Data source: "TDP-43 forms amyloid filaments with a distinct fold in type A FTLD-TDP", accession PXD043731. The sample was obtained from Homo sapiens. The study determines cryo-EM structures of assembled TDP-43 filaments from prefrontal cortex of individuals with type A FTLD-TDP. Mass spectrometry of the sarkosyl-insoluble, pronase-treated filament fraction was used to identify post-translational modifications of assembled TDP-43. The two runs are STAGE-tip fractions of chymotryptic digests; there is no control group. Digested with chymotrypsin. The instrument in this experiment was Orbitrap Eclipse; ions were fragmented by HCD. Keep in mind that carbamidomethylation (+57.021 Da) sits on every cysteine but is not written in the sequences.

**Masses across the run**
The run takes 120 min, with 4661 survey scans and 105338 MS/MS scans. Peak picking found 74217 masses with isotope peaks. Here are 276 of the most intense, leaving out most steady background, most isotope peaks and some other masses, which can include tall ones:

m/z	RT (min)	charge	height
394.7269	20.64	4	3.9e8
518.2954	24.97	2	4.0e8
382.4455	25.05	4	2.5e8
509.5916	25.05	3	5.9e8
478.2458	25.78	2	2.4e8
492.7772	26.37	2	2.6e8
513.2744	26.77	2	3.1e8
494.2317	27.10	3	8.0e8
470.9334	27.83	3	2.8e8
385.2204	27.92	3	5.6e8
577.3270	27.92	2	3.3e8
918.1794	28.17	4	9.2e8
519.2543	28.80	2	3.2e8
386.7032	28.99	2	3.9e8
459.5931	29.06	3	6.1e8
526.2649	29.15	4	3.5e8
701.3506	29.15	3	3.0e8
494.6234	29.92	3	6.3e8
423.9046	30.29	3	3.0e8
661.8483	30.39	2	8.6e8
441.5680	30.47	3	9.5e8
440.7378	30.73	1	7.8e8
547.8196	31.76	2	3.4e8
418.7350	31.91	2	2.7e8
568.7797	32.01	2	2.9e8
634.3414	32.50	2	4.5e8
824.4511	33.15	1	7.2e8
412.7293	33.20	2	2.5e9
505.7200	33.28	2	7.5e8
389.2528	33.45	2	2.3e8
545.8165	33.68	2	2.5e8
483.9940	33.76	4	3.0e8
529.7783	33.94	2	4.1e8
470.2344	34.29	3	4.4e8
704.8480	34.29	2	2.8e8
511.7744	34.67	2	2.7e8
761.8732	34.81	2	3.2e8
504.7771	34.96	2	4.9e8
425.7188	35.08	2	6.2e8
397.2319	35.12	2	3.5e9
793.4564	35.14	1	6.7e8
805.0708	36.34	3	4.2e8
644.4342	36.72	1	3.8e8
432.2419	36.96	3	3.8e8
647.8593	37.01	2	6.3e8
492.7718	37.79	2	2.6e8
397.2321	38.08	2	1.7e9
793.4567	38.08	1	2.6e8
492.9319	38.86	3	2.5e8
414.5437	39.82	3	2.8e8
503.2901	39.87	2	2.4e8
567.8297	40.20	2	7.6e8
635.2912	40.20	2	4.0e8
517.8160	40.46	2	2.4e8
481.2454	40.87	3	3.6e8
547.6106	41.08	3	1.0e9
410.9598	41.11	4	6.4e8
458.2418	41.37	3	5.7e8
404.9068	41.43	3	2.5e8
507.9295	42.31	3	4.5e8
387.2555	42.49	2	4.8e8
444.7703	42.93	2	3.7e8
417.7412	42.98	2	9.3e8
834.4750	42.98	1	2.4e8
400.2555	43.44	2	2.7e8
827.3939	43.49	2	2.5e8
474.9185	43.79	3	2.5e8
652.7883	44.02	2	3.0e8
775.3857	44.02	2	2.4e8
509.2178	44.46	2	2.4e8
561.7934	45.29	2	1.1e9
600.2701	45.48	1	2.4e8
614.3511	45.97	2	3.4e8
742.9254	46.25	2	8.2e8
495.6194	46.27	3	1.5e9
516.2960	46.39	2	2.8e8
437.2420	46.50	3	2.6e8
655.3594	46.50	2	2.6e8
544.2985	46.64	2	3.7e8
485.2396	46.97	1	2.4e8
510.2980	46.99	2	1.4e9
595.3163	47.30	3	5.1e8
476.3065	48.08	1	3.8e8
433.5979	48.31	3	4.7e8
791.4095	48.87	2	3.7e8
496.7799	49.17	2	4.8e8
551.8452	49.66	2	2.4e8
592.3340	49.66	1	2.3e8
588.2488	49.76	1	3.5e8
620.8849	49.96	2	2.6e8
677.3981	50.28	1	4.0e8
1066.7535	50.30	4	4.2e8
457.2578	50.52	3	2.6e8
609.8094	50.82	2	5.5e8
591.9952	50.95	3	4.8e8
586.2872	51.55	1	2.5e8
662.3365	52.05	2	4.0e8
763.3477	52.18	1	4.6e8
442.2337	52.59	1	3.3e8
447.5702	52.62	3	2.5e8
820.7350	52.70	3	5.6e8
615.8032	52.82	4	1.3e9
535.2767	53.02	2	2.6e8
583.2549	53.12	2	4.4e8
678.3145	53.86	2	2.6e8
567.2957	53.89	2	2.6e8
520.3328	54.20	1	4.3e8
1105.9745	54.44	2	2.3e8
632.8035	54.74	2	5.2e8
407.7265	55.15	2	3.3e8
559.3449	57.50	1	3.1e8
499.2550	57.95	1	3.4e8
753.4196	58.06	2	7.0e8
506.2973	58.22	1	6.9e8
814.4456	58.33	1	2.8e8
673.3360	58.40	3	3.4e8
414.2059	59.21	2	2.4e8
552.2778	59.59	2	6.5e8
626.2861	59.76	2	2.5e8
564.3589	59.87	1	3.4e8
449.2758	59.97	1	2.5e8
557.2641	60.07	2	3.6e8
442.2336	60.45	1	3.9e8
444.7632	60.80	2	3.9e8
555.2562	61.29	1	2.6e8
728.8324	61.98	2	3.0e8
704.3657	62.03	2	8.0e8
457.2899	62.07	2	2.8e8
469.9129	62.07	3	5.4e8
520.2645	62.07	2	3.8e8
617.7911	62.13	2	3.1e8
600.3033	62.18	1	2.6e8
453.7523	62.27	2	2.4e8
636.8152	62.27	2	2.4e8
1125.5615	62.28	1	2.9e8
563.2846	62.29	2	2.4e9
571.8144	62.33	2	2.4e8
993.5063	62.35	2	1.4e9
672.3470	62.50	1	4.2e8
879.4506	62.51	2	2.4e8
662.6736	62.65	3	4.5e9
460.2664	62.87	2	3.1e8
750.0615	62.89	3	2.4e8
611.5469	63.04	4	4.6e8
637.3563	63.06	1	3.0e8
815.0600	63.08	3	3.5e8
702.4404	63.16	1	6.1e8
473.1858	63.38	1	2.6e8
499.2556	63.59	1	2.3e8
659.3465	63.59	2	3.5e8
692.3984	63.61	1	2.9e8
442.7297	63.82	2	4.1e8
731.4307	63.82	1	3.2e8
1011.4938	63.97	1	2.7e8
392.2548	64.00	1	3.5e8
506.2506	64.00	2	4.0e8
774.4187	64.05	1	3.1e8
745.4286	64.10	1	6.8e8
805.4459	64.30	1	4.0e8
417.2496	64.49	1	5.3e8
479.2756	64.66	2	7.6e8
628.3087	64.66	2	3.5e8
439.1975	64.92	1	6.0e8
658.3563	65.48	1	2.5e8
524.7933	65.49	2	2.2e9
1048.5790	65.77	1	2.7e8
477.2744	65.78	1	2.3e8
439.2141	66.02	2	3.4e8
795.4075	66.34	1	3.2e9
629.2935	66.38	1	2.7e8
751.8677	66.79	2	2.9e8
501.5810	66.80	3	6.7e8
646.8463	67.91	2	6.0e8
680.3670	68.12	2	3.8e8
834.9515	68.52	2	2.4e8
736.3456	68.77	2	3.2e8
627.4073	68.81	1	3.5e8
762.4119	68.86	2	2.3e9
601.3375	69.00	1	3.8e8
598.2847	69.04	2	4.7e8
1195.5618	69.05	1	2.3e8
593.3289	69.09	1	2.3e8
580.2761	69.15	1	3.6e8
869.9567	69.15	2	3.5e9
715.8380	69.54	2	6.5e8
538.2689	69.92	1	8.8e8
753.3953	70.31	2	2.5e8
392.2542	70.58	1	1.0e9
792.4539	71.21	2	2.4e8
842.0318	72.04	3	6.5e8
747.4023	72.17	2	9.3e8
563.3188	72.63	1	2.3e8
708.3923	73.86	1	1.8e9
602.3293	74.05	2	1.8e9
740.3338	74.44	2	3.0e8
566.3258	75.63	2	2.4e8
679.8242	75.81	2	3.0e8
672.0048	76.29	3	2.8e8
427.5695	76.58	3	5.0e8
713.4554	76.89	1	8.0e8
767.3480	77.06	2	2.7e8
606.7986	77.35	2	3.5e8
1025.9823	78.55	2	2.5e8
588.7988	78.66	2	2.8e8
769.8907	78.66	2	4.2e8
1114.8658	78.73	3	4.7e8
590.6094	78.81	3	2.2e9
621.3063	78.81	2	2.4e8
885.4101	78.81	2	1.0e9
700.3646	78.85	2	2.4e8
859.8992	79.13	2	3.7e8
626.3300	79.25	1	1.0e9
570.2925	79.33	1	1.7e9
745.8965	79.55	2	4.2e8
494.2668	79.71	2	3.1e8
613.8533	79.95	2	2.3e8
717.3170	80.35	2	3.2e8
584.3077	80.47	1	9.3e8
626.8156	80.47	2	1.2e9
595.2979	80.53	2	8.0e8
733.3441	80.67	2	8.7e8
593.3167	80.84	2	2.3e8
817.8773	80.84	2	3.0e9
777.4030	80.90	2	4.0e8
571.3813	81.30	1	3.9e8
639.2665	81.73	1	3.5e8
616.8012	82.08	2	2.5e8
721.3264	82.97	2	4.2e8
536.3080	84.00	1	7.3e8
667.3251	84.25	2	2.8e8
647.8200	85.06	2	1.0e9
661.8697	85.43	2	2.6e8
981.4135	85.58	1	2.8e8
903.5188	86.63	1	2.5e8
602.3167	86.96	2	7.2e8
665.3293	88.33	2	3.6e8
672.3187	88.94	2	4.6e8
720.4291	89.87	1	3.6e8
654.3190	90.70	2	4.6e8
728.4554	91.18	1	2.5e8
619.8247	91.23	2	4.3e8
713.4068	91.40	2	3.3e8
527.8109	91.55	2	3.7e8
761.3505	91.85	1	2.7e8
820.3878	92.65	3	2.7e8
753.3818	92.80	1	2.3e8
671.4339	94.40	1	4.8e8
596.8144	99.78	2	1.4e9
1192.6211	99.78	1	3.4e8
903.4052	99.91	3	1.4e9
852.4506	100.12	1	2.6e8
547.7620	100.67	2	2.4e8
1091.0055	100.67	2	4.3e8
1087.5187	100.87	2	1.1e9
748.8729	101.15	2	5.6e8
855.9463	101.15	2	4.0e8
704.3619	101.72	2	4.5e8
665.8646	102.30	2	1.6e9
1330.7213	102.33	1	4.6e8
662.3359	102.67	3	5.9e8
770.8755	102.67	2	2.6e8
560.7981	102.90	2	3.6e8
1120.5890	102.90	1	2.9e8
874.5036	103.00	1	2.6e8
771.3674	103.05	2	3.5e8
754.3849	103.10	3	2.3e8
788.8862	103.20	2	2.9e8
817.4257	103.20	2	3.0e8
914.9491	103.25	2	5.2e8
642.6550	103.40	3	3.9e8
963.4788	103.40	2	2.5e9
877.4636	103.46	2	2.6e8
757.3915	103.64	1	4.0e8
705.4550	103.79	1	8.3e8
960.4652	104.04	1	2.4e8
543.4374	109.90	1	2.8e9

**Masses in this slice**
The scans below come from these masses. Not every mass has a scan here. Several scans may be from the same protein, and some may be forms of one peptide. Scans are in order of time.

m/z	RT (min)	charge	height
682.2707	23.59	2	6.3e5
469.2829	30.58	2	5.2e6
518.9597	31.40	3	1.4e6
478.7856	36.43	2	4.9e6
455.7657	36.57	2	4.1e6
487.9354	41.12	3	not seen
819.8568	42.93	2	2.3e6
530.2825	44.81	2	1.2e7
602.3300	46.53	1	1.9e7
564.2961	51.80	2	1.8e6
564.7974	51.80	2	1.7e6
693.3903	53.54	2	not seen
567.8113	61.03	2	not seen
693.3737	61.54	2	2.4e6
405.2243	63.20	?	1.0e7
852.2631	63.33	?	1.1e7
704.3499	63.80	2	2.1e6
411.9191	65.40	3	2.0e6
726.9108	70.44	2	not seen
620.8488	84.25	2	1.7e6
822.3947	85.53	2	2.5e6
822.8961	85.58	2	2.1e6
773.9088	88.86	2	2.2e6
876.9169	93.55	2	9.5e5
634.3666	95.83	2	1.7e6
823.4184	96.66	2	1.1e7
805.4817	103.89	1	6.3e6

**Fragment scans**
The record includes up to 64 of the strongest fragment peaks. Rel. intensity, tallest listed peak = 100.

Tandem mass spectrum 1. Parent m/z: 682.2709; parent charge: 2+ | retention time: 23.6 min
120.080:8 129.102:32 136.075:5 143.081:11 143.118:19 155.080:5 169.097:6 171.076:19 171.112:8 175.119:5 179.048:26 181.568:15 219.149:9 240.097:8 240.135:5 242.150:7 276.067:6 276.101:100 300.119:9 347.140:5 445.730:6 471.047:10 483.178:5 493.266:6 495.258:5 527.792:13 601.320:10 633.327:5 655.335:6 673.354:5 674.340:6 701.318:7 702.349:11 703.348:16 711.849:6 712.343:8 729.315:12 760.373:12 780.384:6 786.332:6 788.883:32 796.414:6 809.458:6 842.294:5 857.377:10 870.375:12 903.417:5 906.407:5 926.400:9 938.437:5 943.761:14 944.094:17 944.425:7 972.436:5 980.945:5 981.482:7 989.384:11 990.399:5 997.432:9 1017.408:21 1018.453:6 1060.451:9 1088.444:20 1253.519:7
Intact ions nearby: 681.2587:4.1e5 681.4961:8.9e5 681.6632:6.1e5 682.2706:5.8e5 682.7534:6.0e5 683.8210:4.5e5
Sequences that fit:
1. VFQCGHGACAPC (confident)
From: E3 ubiquitin-protein ligase MIB2 (MIB2, Q96AX9)
Peak identities: 120.080: Imm-F | 179.048: y1 | 219.149: a2 | 276.101: y2 | 347.140: y3 | 483.178: int QCGH | 701.318: a6 | 729.315: b6 | 786.332: b7 | 857.377: b8 | 1017.408: b9 | 1060.451: a10 | 1088.444: b10

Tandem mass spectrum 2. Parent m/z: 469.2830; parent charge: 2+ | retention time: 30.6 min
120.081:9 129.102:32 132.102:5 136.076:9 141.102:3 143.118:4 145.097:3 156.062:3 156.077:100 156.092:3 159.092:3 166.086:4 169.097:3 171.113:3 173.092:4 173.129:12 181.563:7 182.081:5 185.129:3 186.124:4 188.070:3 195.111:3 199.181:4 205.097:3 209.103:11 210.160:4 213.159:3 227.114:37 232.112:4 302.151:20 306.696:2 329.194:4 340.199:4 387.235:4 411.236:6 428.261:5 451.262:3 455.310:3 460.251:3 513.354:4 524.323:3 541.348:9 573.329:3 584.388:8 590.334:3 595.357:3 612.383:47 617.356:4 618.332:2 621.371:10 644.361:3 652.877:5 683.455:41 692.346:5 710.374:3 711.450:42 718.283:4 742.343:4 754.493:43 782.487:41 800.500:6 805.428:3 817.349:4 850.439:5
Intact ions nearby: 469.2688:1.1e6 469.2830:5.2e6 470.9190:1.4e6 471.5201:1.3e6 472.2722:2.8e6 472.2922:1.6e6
Sequences that fit:
1. SRLAIAVAH (confident)
From: Leucine-rich repeat-containing protein 73 (LRRC73, Q5JTD7)
Peak identities: 143.118: int AV-CO | 156.077: y1 | 171.113: int AV | 185.129: int LA | 209.103: y2-H2O | 227.114: y2 | 306.696: b6++ | 340.199: b3-NH3 | 411.236: b4-NH3 | 428.261: b4 | 513.354: a5 | 524.323: b5-NH3 | 541.348: b5 | 584.388: a6 | 595.357: b6-NH3 | 612.383: b6 | 683.455: a7 | 711.450: b7 | 754.493: a8 | 782.487: b8

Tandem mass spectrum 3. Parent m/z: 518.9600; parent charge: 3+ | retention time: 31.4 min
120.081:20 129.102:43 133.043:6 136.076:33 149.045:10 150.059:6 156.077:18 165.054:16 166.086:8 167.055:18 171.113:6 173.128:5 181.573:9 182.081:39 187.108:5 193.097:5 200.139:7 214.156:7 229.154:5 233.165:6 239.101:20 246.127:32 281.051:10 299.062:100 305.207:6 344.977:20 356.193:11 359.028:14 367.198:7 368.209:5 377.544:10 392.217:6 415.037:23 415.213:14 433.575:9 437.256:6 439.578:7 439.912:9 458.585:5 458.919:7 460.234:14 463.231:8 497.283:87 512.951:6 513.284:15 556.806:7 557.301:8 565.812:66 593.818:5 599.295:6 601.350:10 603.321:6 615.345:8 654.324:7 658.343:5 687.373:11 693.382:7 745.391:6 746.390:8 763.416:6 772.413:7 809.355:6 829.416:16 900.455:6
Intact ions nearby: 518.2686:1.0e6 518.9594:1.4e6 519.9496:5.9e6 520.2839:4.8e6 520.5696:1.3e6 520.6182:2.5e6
Sequences that fit:
1. QIKSVVAPEHVKGY (probable)
From: Transcription elongation factor SPT5 (SUPT5H, O00267)
Peak identities: 136.076: Imm-Y | 182.081: y1 | 214.156: a2 | 239.101: y2 | 367.198: y3 | 415.213: y7++ | 512.951: precursor-H2O+++ | 513.284: precursor-NH3+++ | 603.321: y5 | 829.416: y7 | 900.455: y8

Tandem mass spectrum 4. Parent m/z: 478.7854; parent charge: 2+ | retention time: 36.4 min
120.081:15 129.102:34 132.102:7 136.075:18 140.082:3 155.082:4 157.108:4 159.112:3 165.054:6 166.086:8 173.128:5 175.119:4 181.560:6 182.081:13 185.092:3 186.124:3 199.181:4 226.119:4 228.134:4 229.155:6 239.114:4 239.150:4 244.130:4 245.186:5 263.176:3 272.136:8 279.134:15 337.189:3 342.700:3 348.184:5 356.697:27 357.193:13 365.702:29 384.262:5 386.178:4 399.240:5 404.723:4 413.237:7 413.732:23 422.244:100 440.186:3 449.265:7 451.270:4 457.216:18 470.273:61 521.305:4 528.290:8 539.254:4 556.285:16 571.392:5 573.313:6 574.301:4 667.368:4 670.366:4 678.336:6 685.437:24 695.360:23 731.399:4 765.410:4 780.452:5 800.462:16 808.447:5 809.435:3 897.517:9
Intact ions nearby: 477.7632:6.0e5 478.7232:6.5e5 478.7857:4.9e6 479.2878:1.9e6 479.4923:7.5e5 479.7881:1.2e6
Sequences that fit:
1. RDNAVRLL (confident)
From: Leucine-rich repeat-containing protein 73 (LRRC73, Q5JTD7)
Peak identities: 132.102: y1 | 245.186: y2 | 272.136: b2 | 348.184: b6-NH3++ | 356.697: b6++ | 384.262: y3-NH3 | 386.178: b3 | 404.723: b7-NH3++ | 413.237: b7++ | 440.186: b4-NH3 | 457.216: b4 | 470.273: precursor-NH3++ | 528.290: a5 | 539.254: b5-NH3 | 556.285: b5 | 571.392: y5 | 685.437: y6 | 695.360: b6-NH3 | 800.462: y7 | 808.447: b7-NH3

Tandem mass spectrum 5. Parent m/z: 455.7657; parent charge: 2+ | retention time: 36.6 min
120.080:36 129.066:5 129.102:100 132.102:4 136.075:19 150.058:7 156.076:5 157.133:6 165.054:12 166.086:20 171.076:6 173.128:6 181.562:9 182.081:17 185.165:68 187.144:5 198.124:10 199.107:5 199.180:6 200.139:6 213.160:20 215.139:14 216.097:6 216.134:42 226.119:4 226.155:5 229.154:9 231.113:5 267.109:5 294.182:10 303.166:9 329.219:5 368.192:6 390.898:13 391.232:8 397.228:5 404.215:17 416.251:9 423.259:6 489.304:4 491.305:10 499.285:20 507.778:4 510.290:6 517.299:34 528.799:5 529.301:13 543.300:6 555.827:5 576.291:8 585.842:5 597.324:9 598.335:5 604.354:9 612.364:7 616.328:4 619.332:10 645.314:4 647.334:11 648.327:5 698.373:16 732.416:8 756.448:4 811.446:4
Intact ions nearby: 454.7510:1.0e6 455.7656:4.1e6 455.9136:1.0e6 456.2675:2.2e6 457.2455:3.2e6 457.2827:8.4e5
Sequences that fit:
1. VLTSSKIY (confident)
From: 1-phosphatidylinositol 4,5-bisphosphate phosphodiesterase gamma-1 (PLCG1, P19174)
Peak identities: 136.075: Imm-Y | 182.081: y1 | 185.165: a2 | 213.160: b2 | 303.166: int SSK | 329.219: int SKI | 397.228: y7-H2O++ | 404.215: int TSSK | 416.251: int SSKI | 423.259: y3 | 510.290: y4 | 597.324: y5 | 698.373: y6 | 811.446: y7

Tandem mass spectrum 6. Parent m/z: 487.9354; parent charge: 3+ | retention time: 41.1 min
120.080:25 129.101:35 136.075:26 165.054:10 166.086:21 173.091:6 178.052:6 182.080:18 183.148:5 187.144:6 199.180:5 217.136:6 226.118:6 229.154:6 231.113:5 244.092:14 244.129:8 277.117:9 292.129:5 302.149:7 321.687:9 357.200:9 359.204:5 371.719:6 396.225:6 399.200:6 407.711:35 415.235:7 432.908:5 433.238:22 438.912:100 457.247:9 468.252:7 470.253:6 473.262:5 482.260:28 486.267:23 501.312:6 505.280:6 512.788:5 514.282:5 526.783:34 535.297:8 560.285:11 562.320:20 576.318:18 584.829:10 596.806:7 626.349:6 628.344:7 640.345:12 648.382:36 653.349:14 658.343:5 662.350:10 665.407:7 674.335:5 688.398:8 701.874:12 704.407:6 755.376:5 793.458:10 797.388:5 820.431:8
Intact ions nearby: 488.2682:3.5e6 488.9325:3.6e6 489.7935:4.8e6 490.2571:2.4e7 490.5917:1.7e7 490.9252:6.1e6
Sequences that fit:
1. RITDRGDVRVQF (confident)
From: E3 ubiquitin-protein ligase MIB2 (MIB2, Q96AX9)
Peak identities: 120.080: Imm-F | 166.086: y1 | 277.117: y2-NH3 | 321.687: b5++ | 399.200: b7-NH3++ | 407.711: b7++ | 457.247: b8++ | 468.252: b4-H2O | 482.260: precursor-NH3+++ | 486.267: b4 | 526.783: b9-NH3++ | 535.297: b9++ | 576.318: b10-NH3++ | 584.829: b10++ | 596.806: y10++ | 640.345: b11-NH3++ | 648.382: y5 | 653.349: y11++ | 797.388: b7-NH3 | 820.431: y7

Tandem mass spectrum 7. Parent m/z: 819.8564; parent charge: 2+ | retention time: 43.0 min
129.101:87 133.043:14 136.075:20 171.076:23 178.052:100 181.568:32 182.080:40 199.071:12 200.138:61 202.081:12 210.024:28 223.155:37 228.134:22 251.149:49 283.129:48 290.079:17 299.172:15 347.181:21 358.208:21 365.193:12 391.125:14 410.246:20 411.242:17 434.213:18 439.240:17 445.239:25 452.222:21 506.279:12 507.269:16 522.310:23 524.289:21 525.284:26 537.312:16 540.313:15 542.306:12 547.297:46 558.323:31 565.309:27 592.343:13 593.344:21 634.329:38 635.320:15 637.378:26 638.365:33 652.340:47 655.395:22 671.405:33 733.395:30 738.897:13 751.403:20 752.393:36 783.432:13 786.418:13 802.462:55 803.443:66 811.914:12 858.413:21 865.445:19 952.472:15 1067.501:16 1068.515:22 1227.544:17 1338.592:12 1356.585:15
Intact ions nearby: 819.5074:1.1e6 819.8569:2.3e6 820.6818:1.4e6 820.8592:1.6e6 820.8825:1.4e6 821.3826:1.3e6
Sequences that fit:
1. HINSISVNSDCETY (confident)
From: Serine/threonine-protein phosphatase 2A 55 kDa regulatory subunit B gamma isoform (PPP2R2C, Q9Y2T4)
Peak identities: 133.043: Imm-C(cam) | 136.075: Imm-Y | 182.080: y1 | 223.155: a2 | 251.149: b2 | 283.129: y2 | 347.181: b3-H2O | 365.193: b3 | 391.125: int CET | 434.213: b4-H2O | 452.222: b4 | 537.312: a5 | 547.297: b5-H2O | 565.309: b5 | 634.329: b6-H2O | 635.320: b6-NH3 | 652.340: b6 | 733.395: b7-H2O | 751.403: b7 | 865.445: b8 | 952.472: b9 | 1067.501: b10 | 1227.544: b11 | 1338.592: b12-H2O | 1356.585: b12

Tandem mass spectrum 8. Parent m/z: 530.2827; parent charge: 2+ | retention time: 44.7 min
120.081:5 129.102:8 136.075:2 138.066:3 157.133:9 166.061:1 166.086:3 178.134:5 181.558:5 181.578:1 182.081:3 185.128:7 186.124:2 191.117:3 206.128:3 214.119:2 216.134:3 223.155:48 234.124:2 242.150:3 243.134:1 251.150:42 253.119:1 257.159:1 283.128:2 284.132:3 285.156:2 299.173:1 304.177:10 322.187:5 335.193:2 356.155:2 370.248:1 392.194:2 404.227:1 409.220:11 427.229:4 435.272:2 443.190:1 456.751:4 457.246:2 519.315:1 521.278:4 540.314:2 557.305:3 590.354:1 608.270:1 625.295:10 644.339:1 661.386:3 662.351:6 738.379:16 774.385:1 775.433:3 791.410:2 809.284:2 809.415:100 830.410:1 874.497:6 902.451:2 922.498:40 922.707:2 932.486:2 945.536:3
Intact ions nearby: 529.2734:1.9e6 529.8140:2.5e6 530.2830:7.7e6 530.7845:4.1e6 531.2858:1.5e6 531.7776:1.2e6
Sequences that fit:
1. HLAITDRSF (confident)
From: Serine/threonine-protein phosphatase 2A 55 kDa regulatory subunit B gamma isoform (PPP2R2C, Q9Y2T4)
Peak identities: 120.081: Imm-F | 157.133: int LA-CO | 166.086: y1 | 185.128: int LA | 223.155: a2 | 251.150: b2 | 253.119: y2 | 304.177: b3-H2O | 322.187: b3 | 392.194: y3-NH3 | 404.227: b7++ | 409.220: y3 | 435.272: b4 | 521.278: precursor-H2O++ | 608.270: y5-NH3 | 625.295: y5 | 738.379: y6 | 791.410: y7-H2O | 809.415: y7 | 922.498: y8

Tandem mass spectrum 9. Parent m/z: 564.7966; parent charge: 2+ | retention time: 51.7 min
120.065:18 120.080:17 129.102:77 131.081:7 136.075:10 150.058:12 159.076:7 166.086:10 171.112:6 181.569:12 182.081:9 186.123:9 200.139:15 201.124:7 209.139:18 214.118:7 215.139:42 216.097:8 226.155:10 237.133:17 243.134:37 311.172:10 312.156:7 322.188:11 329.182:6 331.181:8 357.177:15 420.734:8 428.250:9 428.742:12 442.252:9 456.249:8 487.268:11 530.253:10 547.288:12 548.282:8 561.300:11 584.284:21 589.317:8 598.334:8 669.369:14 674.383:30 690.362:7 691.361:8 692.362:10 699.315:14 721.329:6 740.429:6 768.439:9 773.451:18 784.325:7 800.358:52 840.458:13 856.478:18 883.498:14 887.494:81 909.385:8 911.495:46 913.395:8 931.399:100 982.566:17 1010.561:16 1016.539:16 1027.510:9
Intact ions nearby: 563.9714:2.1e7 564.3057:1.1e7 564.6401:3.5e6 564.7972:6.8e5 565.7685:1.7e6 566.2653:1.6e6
Sequences that fit:
1. KADIDISGPNV (unlikely)
2. SANPGITPKGW at M+1 (unlikely)
The evidence is split between these peptides.
Peak identities (top candidate): 200.139: b2 | 214.118: y2-H2O | 311.172: y3-H2O | 312.156: y3-NH3 | 329.182: y3 | 428.250: b4

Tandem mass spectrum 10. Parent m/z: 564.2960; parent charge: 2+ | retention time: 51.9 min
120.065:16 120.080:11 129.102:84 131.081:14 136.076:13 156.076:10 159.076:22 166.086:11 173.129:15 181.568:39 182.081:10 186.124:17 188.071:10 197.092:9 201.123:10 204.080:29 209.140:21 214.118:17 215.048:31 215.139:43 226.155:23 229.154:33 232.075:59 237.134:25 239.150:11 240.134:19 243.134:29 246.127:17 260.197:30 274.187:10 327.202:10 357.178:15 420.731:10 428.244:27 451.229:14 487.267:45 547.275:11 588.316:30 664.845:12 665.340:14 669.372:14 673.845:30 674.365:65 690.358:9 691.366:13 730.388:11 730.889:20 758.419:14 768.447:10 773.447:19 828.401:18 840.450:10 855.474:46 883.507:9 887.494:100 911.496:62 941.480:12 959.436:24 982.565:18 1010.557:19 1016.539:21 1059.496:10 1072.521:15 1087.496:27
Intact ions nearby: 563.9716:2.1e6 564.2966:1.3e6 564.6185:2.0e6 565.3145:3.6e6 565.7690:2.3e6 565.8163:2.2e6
Sequences that fit:
1. SANPGITPKGW (probable)
From: Leucine-rich repeat-containing protein 73 (LRRC73, Q5JTD7)
Peak identities: 131.081: a2 | 159.076: b2 | 428.244: y8++ | 487.267: y4 | 588.316: y5 | 758.419: y7 | 855.474: y8

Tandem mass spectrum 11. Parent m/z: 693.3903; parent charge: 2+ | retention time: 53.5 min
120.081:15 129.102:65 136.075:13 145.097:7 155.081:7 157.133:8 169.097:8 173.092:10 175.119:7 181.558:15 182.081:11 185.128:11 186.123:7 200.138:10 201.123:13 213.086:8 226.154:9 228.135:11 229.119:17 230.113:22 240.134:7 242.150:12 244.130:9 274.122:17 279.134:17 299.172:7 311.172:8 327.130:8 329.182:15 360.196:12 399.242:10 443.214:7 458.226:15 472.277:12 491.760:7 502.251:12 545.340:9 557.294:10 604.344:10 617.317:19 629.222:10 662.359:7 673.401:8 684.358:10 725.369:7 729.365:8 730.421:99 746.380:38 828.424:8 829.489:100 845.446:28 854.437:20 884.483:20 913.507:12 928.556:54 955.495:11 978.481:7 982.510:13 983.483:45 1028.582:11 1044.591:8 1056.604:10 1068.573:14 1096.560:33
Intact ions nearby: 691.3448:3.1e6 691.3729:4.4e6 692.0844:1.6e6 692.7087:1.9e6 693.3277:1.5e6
Sequences that fit:
1. LDTQVVGQTGVIR (confident)
From: Transcription elongation factor SPT5 (SUPT5H, O00267)
Peak identities: 175.119: y1 | 201.123: a2 | 229.119: b2 | 311.172: int TQV-H2O | 329.182: int TQV | 458.226: b4 | 545.340: y5 | 557.294: b5 | 673.401: y6 | 730.421: y7 | 829.489: y8 | 928.556: y9 | 1056.604: y10

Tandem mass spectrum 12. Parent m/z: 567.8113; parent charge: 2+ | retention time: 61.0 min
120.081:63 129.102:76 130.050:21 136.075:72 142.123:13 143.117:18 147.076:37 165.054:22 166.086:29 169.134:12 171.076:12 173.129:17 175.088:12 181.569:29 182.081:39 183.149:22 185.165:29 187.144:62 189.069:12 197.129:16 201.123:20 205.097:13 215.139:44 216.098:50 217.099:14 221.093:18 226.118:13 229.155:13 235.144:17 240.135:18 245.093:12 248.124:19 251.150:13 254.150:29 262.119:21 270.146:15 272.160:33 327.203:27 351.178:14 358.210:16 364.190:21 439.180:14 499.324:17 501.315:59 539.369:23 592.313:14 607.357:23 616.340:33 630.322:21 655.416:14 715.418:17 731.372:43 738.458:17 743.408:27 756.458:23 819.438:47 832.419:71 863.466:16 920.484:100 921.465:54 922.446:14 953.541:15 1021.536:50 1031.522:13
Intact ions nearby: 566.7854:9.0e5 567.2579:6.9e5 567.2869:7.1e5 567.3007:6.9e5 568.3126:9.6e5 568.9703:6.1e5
Sequences that fit:
1. LTGSDRIPIY (confident)
From: Probable E3 ubiquitin-protein ligase HERC3 (HERC3, Q15034)
Peak identities: 136.075: Imm-Y | 182.081: y1 | 187.144: a2 | 197.129: b2-H2O | 215.139: b2 | 254.150: b3-H2O | 272.160: b3 | 630.322: b6 | 743.408: b7 | 863.466: y7 | 920.484: y8 | 953.541: b9 | 1021.536: y9

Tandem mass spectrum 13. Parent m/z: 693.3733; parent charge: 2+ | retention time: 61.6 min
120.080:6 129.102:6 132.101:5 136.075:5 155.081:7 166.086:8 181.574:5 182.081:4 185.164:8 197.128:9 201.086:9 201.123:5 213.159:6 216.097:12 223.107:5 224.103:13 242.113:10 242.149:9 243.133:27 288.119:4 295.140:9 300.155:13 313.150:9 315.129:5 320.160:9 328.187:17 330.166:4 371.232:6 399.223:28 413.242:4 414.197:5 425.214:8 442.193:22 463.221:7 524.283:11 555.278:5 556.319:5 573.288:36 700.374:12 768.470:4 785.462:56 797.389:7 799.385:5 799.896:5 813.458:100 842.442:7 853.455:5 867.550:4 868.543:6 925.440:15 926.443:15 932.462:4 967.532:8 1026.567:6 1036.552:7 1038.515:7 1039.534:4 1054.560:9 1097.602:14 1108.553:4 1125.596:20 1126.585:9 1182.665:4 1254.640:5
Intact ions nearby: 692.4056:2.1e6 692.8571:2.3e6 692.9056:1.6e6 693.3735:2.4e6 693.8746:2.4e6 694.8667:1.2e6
Sequences that fit:
1. SRLQASGLPGSAEL (confident)
From: E3 ubiquitin-protein ligase MIB2 (MIB2, Q96AX9)
Peak identities: 132.101: y1 | 216.097: int ASG | 224.103: int PGS-H2O | 242.113: int PGS | 243.133: y2-H2O | 288.119: int SAE | 313.150: int PGSA | 442.193: int PGSAE | 555.278: y6-H2O | 556.319: b5 | 573.288: y6 | 700.374: b7 | 785.462: a8 | 813.458: b8 | 967.532: b10 | 1026.567: a11 | 1036.552: b11-H2O | 1054.560: b11 | 1097.602: a12 | 1125.596: b12 | 1254.640: b13
Another precursor seems to contribute: SSLHVSGEQLSQL (2+), giving 425.214: b4 | 524.283: b5 | 925.440: b9 | 1038.515: b10

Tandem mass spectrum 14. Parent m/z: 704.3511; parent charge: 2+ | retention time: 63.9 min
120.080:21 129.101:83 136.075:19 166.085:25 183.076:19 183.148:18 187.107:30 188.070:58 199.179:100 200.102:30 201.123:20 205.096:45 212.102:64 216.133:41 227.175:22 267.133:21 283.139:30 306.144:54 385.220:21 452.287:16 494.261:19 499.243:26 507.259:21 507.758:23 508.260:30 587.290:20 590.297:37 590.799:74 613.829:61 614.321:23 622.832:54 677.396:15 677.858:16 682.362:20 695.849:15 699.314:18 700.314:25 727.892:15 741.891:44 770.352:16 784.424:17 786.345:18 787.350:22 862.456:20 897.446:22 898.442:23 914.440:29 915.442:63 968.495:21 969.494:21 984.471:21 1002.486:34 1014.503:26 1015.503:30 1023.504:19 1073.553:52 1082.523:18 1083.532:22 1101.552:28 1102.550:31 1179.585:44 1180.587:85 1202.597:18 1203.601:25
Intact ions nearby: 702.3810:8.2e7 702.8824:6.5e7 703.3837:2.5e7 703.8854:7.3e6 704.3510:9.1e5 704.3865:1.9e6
Sequences that fit:
1. DVETGRSVASVTW at M+1 (probable)
From: E3 ubiquitin-protein ligase MIB2 (MIB2, Q96AX9)
Peak identities: 187.107: a2 | 205.096: y1 | 306.144: y2 | 897.446: b9-H2O | 898.442: b9-H2O isotope | 915.442: b9 | 984.471: b10-H2O | 1002.486: b10 | 1073.553: a11 | 1083.532: b11-H2O | 1101.552: b11 | 1102.550: b11 isotope | 1202.597: b12 | 1203.601: b12 isotope

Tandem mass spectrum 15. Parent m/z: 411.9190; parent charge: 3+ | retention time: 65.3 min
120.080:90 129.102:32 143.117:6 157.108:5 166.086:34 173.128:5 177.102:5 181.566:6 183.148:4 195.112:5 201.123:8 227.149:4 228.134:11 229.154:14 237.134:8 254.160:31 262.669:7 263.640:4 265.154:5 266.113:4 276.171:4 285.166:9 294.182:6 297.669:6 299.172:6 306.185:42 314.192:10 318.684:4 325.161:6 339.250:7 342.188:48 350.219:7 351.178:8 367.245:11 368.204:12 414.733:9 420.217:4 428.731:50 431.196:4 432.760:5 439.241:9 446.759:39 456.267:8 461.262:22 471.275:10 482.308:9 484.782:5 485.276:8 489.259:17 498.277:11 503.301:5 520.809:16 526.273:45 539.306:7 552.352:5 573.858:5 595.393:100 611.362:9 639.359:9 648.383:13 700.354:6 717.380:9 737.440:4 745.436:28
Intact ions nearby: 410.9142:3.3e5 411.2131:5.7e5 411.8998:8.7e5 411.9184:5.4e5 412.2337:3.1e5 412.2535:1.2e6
Sequences that fit:
1. SPRQGLPRIPL (confident)
From: E3 ubiquitin-protein ligase MIB2 (MIB2, Q96AX9)
Peak identities: 229.154: y2 | 263.640: b5++ | 299.172: int QGL | 342.188: int RQG | 367.245: int LPR | 439.241: int PRQG | 446.759: b8++ | 498.277: a5 | 503.301: b9++ | 526.273: b5 | 573.858: y10++ | 595.393: y5 | 611.362: a6 | 639.359: b6

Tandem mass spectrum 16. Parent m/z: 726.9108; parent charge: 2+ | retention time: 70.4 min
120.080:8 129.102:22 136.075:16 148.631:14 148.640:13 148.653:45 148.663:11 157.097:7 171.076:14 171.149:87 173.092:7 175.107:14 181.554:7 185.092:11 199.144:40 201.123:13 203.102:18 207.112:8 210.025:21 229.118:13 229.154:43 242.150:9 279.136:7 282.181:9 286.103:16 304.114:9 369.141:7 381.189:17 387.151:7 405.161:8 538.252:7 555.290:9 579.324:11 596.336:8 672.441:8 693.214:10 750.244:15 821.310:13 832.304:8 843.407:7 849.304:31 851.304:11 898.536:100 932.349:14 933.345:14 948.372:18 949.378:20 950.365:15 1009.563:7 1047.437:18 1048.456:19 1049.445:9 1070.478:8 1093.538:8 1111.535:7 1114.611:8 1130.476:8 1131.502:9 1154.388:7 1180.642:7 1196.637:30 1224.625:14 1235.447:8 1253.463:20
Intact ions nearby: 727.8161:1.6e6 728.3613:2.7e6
Sequences that fit:
1. AALGNQPEATRVLL (possible)
From: E3 ubiquitin-protein ligase MIB2 (MIB2, Q96AX9), if the peptide is right
Peak identities: 538.252: b6-NH3 | 555.290: b6 | 672.441: y6 | 898.536: y8 | 1009.563: y9-NH3 | 1180.642: y11-NH3

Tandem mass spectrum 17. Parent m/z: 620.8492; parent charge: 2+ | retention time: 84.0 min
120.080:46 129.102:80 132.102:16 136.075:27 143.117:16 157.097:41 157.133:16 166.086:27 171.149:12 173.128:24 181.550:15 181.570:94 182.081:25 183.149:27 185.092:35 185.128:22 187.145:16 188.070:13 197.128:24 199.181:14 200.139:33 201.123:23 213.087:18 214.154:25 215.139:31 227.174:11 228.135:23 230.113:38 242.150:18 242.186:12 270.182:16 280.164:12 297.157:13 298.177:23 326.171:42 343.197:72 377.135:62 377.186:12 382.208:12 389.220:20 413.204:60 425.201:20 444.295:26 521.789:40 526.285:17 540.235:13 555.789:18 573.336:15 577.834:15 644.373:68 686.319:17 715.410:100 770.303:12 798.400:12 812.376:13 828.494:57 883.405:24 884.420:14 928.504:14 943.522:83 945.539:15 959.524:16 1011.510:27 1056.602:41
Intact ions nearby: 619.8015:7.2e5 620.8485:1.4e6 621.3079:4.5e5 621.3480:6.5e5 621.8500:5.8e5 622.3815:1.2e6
Sequences that fit:
1. SPLDLAAEGRVL (confident)
From: E3 ubiquitin-protein ligase MIB2 (MIB2, Q96AX9)
Peak identities: 132.102: y1 | 157.097: a2 | 185.092: b2 | 270.182: a3 | 280.164: b3-H2O | 298.177: b3 | 326.171: int PLD | 413.204: b4 | 444.295: y4 | 526.285: b5 | 573.336: y5 | 644.373: y6 | 715.410: y7 | 828.494: y8 | 943.522: y9 | 1056.602: y10

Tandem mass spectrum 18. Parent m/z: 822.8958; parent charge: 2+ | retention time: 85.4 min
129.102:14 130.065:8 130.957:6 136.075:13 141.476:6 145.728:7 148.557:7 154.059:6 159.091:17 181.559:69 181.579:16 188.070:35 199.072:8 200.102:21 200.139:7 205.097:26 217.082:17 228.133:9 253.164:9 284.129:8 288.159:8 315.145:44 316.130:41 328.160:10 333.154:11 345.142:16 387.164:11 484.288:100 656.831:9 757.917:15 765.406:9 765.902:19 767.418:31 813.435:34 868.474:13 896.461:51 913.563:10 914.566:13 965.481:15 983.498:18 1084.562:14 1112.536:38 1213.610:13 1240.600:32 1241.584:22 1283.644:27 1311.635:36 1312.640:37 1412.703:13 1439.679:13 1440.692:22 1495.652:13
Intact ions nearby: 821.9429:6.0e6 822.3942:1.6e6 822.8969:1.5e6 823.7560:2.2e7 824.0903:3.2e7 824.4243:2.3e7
Sequences that fit:
1. IRVDPWESEQAQW at M+1 (confident)
From: Nicotinamide/nicotinic acid mononucleotide adenylyltransferase 3 (NMNAT3, Q96T66)
Peak identities: 159.091: Imm-W | 199.072: int ES-H2O | 200.102: int QA | 205.097: y1 | 217.082: int ES | 253.164: b2-NH3 | 315.145: y2-H2O | 316.130: y2-NH3 | 328.160: int QAQ | 333.154: y2 | 345.142: int SEQ | 387.164: y3-NH3 | 484.288: b4 | 767.418: b6 | 896.461: b7 | 965.481: b8-H2O | 983.498: b8 | 1112.536: b9 | 1240.600: b10 | 1283.644: a11 | 1311.635: b11 | 1312.640: b11 isotope | 1439.679: b12 | 1440.692: b12 isotope

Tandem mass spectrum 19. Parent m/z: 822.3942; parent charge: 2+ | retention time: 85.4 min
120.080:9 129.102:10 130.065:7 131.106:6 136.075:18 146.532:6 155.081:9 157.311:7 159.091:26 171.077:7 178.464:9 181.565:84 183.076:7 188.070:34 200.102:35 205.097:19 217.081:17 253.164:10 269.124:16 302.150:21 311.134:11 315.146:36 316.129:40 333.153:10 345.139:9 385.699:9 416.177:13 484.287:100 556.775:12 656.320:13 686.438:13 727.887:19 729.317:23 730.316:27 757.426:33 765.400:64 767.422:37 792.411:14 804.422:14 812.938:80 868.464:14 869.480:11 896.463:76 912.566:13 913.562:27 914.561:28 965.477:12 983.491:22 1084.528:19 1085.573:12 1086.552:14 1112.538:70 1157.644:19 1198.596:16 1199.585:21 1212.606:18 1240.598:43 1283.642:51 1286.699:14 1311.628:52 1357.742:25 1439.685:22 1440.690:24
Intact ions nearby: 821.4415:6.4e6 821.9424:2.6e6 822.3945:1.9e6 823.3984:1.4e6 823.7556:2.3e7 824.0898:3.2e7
Sequences that fit:
1. IRVDPWESEQAQW (confident)
From: Nicotinamide/nicotinic acid mononucleotide adenylyltransferase 3 (NMNAT3, Q96T66)
Peak identities: 159.091: Imm-W | 205.097: y1 | 253.164: b2-NH3 | 315.146: y2-H2O | 316.129: y2-NH3 | 333.153: y2 | 345.139: int SEQ | 416.177: int SEQA | 484.287: b4 | 556.775: b9++ | 656.320: b11++ | 730.316: y6-H2O | 767.422: b6 | 868.464: a7 | 896.463: b7 | 965.477: b8-H2O | 983.491: b8 | 1112.538: b9 | 1212.606: a10 | 1240.598: b10 | 1283.642: a11 | 1311.628: b11 | 1439.685: b12 | 1440.690: b12 isotope

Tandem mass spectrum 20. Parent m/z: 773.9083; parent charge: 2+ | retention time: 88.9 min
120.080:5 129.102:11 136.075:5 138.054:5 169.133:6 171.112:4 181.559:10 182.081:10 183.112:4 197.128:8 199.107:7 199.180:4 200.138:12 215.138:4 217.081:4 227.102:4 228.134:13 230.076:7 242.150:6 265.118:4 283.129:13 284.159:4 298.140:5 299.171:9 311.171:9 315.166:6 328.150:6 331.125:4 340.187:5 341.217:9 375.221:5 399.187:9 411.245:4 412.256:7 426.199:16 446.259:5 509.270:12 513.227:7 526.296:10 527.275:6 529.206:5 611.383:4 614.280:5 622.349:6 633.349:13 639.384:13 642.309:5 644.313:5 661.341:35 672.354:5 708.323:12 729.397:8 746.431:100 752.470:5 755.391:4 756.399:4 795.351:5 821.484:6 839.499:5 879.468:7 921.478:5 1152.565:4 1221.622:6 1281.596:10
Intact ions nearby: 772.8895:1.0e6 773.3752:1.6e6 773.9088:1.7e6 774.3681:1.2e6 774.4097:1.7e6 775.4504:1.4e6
Sequences that fit:
1. QVIQGIISPVNDTY (confident)
From: Nicotinamide/nicotinic acid mononucleotide adenylyltransferase 3 (NMNAT3, Q96T66)
Peak identities: 136.075: Imm-Y | 182.081: y1 | 200.138: a2 | 228.134: b2 | 265.118: y2-H2O | 283.129: y2 | 284.159: int SPV | 299.171: int IQG | 311.171: int PVN | 331.125: int NDT | 341.217: b3 | 412.256: int IQGI | 426.199: int PVND | 509.270: b5-NH3 | 526.296: b5 | 611.383: a6 | 622.349: b6-NH3 | 639.384: b6 | 708.323: y6 | 752.470: b7 | 795.351: y7 | 821.484: b8-H2O | 839.499: b8

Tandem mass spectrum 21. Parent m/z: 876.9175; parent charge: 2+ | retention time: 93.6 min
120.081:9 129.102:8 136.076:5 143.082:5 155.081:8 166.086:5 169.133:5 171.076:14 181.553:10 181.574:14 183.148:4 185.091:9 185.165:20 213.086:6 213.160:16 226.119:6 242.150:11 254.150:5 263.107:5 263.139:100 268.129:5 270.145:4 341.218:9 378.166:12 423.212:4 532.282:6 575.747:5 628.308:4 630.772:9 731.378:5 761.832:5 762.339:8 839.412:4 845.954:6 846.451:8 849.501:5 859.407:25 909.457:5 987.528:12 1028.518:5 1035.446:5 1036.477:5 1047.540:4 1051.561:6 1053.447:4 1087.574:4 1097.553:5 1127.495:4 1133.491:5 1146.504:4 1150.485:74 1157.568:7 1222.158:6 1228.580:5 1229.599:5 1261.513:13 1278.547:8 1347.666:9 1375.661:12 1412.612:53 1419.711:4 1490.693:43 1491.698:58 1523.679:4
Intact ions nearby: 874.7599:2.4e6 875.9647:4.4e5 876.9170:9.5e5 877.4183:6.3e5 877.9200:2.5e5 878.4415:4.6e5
Sequences that fit:
1. VLQPSTMRDEAFDPF (confident)
From: 1-phosphatidylinositol 4,5-bisphosphate phosphodiesterase gamma-1 (PLCG1, P19174)
Peak identities: 120.081: Imm-F | 166.086: y1 | 185.091: int PS | 185.165: a2 | 213.086: int DP | 213.160: b2 | 226.119: int QP | 242.150: int LQ | 263.139: y2 | 341.218: b3 | 378.166: y3 | 761.832: y13-H2O++ | 762.339: y13-H2O++ isotope | 1028.518: b9 | 1157.568: b10 | 1347.666: a12 | 1375.661: b12 | 1412.612: y12 | 1490.693: b13 | 1491.698: b13 isotope

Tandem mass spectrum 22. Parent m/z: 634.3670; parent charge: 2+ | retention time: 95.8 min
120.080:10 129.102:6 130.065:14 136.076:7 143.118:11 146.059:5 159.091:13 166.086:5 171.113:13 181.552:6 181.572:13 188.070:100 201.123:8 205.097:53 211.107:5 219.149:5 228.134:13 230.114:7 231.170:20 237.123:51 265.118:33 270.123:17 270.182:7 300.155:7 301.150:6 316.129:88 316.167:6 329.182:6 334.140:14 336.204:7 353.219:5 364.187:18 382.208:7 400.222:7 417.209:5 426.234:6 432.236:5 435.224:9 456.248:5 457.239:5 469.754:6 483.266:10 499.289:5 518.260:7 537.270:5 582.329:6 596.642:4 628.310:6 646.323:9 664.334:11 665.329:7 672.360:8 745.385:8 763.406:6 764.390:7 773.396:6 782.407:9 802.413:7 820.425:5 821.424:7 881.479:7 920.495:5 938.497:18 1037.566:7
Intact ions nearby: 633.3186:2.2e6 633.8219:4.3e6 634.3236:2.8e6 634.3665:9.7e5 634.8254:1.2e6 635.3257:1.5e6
Sequences that fit:
1. VQLDPQTVGVIV (probable)
From: Transcription elongation factor SPT5 (SUPT5H, O00267)
Peak identities: 211.107: b2-NH3 | 228.134: b2 | 231.170: y2 | 456.248: b4 | 664.334: b6-NH3 | 764.390: b7-H2O | 782.407: b7 | 881.479: b8 | 920.495: b9-H2O | 938.497: b9 | 1037.566: b10

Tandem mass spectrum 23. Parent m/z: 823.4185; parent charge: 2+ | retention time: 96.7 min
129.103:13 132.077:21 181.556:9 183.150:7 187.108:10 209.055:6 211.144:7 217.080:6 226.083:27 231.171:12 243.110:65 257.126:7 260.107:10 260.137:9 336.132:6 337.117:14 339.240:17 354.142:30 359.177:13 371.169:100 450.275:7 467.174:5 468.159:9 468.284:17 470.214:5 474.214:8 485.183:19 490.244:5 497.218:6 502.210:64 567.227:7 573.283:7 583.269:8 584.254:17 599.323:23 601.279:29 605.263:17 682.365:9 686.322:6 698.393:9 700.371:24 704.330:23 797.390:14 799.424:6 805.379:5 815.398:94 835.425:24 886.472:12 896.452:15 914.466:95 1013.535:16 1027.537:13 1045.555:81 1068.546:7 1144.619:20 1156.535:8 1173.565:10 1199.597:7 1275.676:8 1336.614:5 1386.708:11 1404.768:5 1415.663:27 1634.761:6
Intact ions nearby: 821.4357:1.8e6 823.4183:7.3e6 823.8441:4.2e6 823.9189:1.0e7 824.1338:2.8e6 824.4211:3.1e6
Sequences that fit:
1. NQQMVPIKEMTDVL (confident)
From: Transcription elongation factor SPT5 (SUPT5H, O00267)
Peak identities: 183.150: int PI-CO | 211.144: int PI | 226.083: b2-NH3 | 231.171: y2 | 243.110: b2 | 257.126: int QQ | 260.107: int QM | 339.240: int PIK | 354.142: b3-NH3 | 359.177: int QMV | 371.169: b3 | 468.284: int PIKE | 474.214: a4 | 485.183: b4-NH3 | 502.210: b4 | 573.283: a5 | 583.269: b5-H2O | 584.254: b5-NH3 | 599.323: int PIKEM | 601.279: b5 | 700.371: int PIKEMT | 835.425: y7 | 1045.555: y9 | 1068.546: b9 | 1199.597: b10 | 1275.676: y11 | 1386.708: y12-NH3 | 1415.663: b12

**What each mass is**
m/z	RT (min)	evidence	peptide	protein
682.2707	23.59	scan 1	VFQCGHGACAPC	MIB2
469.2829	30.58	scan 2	SRLAIAVAH	LRRC73
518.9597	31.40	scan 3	QIKSVVAPEHVKGY	SUPT5H
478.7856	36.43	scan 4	RDNAVRLL	LRRC73
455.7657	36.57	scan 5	VLTSSKIY	PLCG1
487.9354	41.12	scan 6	RITDRGDVRVQF	MIB2
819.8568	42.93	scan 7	HINSISVNSDCETY	PPP2R2C
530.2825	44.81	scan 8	HLAITDRSF	PPP2R2C
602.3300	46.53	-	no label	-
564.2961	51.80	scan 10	SANPGITPKGW	LRRC73
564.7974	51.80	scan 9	KADIDISGPNV (only a guess)	-
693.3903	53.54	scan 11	LDTQVVGQTGVIR	SUPT5H
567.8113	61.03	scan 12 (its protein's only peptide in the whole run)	LTGSDRIPIY	HERC3 (rests on one peptide)
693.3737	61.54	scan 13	SRLQASGLPGSAEL	MIB2
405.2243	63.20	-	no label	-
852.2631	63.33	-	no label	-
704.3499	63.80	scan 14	DVETGRSVASVTW at M+1	MIB2
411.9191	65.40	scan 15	SPRQGLPRIPL	MIB2
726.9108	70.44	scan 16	AALGNQPEATRVLL (uncertain)	MIB2, if the peptide is right
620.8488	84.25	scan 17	SPLDLAAEGRVL	MIB2
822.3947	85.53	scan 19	IRVDPWESEQAQW	NMNAT3
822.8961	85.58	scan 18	IRVDPWESEQAQW at M+1	NMNAT3
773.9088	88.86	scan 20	QVIQGIISPVNDTY	NMNAT3
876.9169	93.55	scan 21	VLQPSTMRDEAFDPF	PLCG1
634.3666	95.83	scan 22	VQLDPQTVGVIV	SUPT5H
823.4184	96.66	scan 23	NQQMVPIKEMTDVL	SUPT5H
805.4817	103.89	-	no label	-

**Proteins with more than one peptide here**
- Scans 1, 6, 13, 14, 15 and 17: 6 peptides of E3 ubiquitin-protein ligase MIB2 (MIB2, Q96AX9). These scans cover residues 144-154, 191-203, 298-309, 733-746, 772-783 and 922-933 of its 955 residues. Scan 16 may belong here too.
- Scans 2, 4 and 10: 3 peptides of Leucine-rich repeat-containing protein 73 (LRRC73, Q5JTD7). These scans cover residues 26-33 and 152-171 of its 316 residues.
- Scans 3, 11, 22 and 23: 4 peptides of Transcription elongation factor SPT5 (SUPT5H, O00267). These scans cover residues 211-224, 251-264, 540-551 and 993-1005 of its 1087 residues.
- Scans 5 and 21: 2 peptides of 1-phosphatidylinositol 4,5-bisphosphate phosphodiesterase gamma-1 (PLCG1, P19174). These scans cover residues 511-518 and 1063-1077 of its 1290 residues.
- Scans 7 and 8: 2 peptides of Serine/threonine-protein phosphatase 2A 55 kDa regulatory subunit B gamma isoform (PPP2R2C, Q9Y2T4). These scans cover residues 175-188 and 200-208 of its 447 residues.
- Scans 18, 19 and 20: 2 peptides of Nicotinamide/nicotinic acid mononucleotide adenylyltransferase 3 (NMNAT3, Q96T66). These scans cover residues 40-53 and 78-90 of its 252 residues.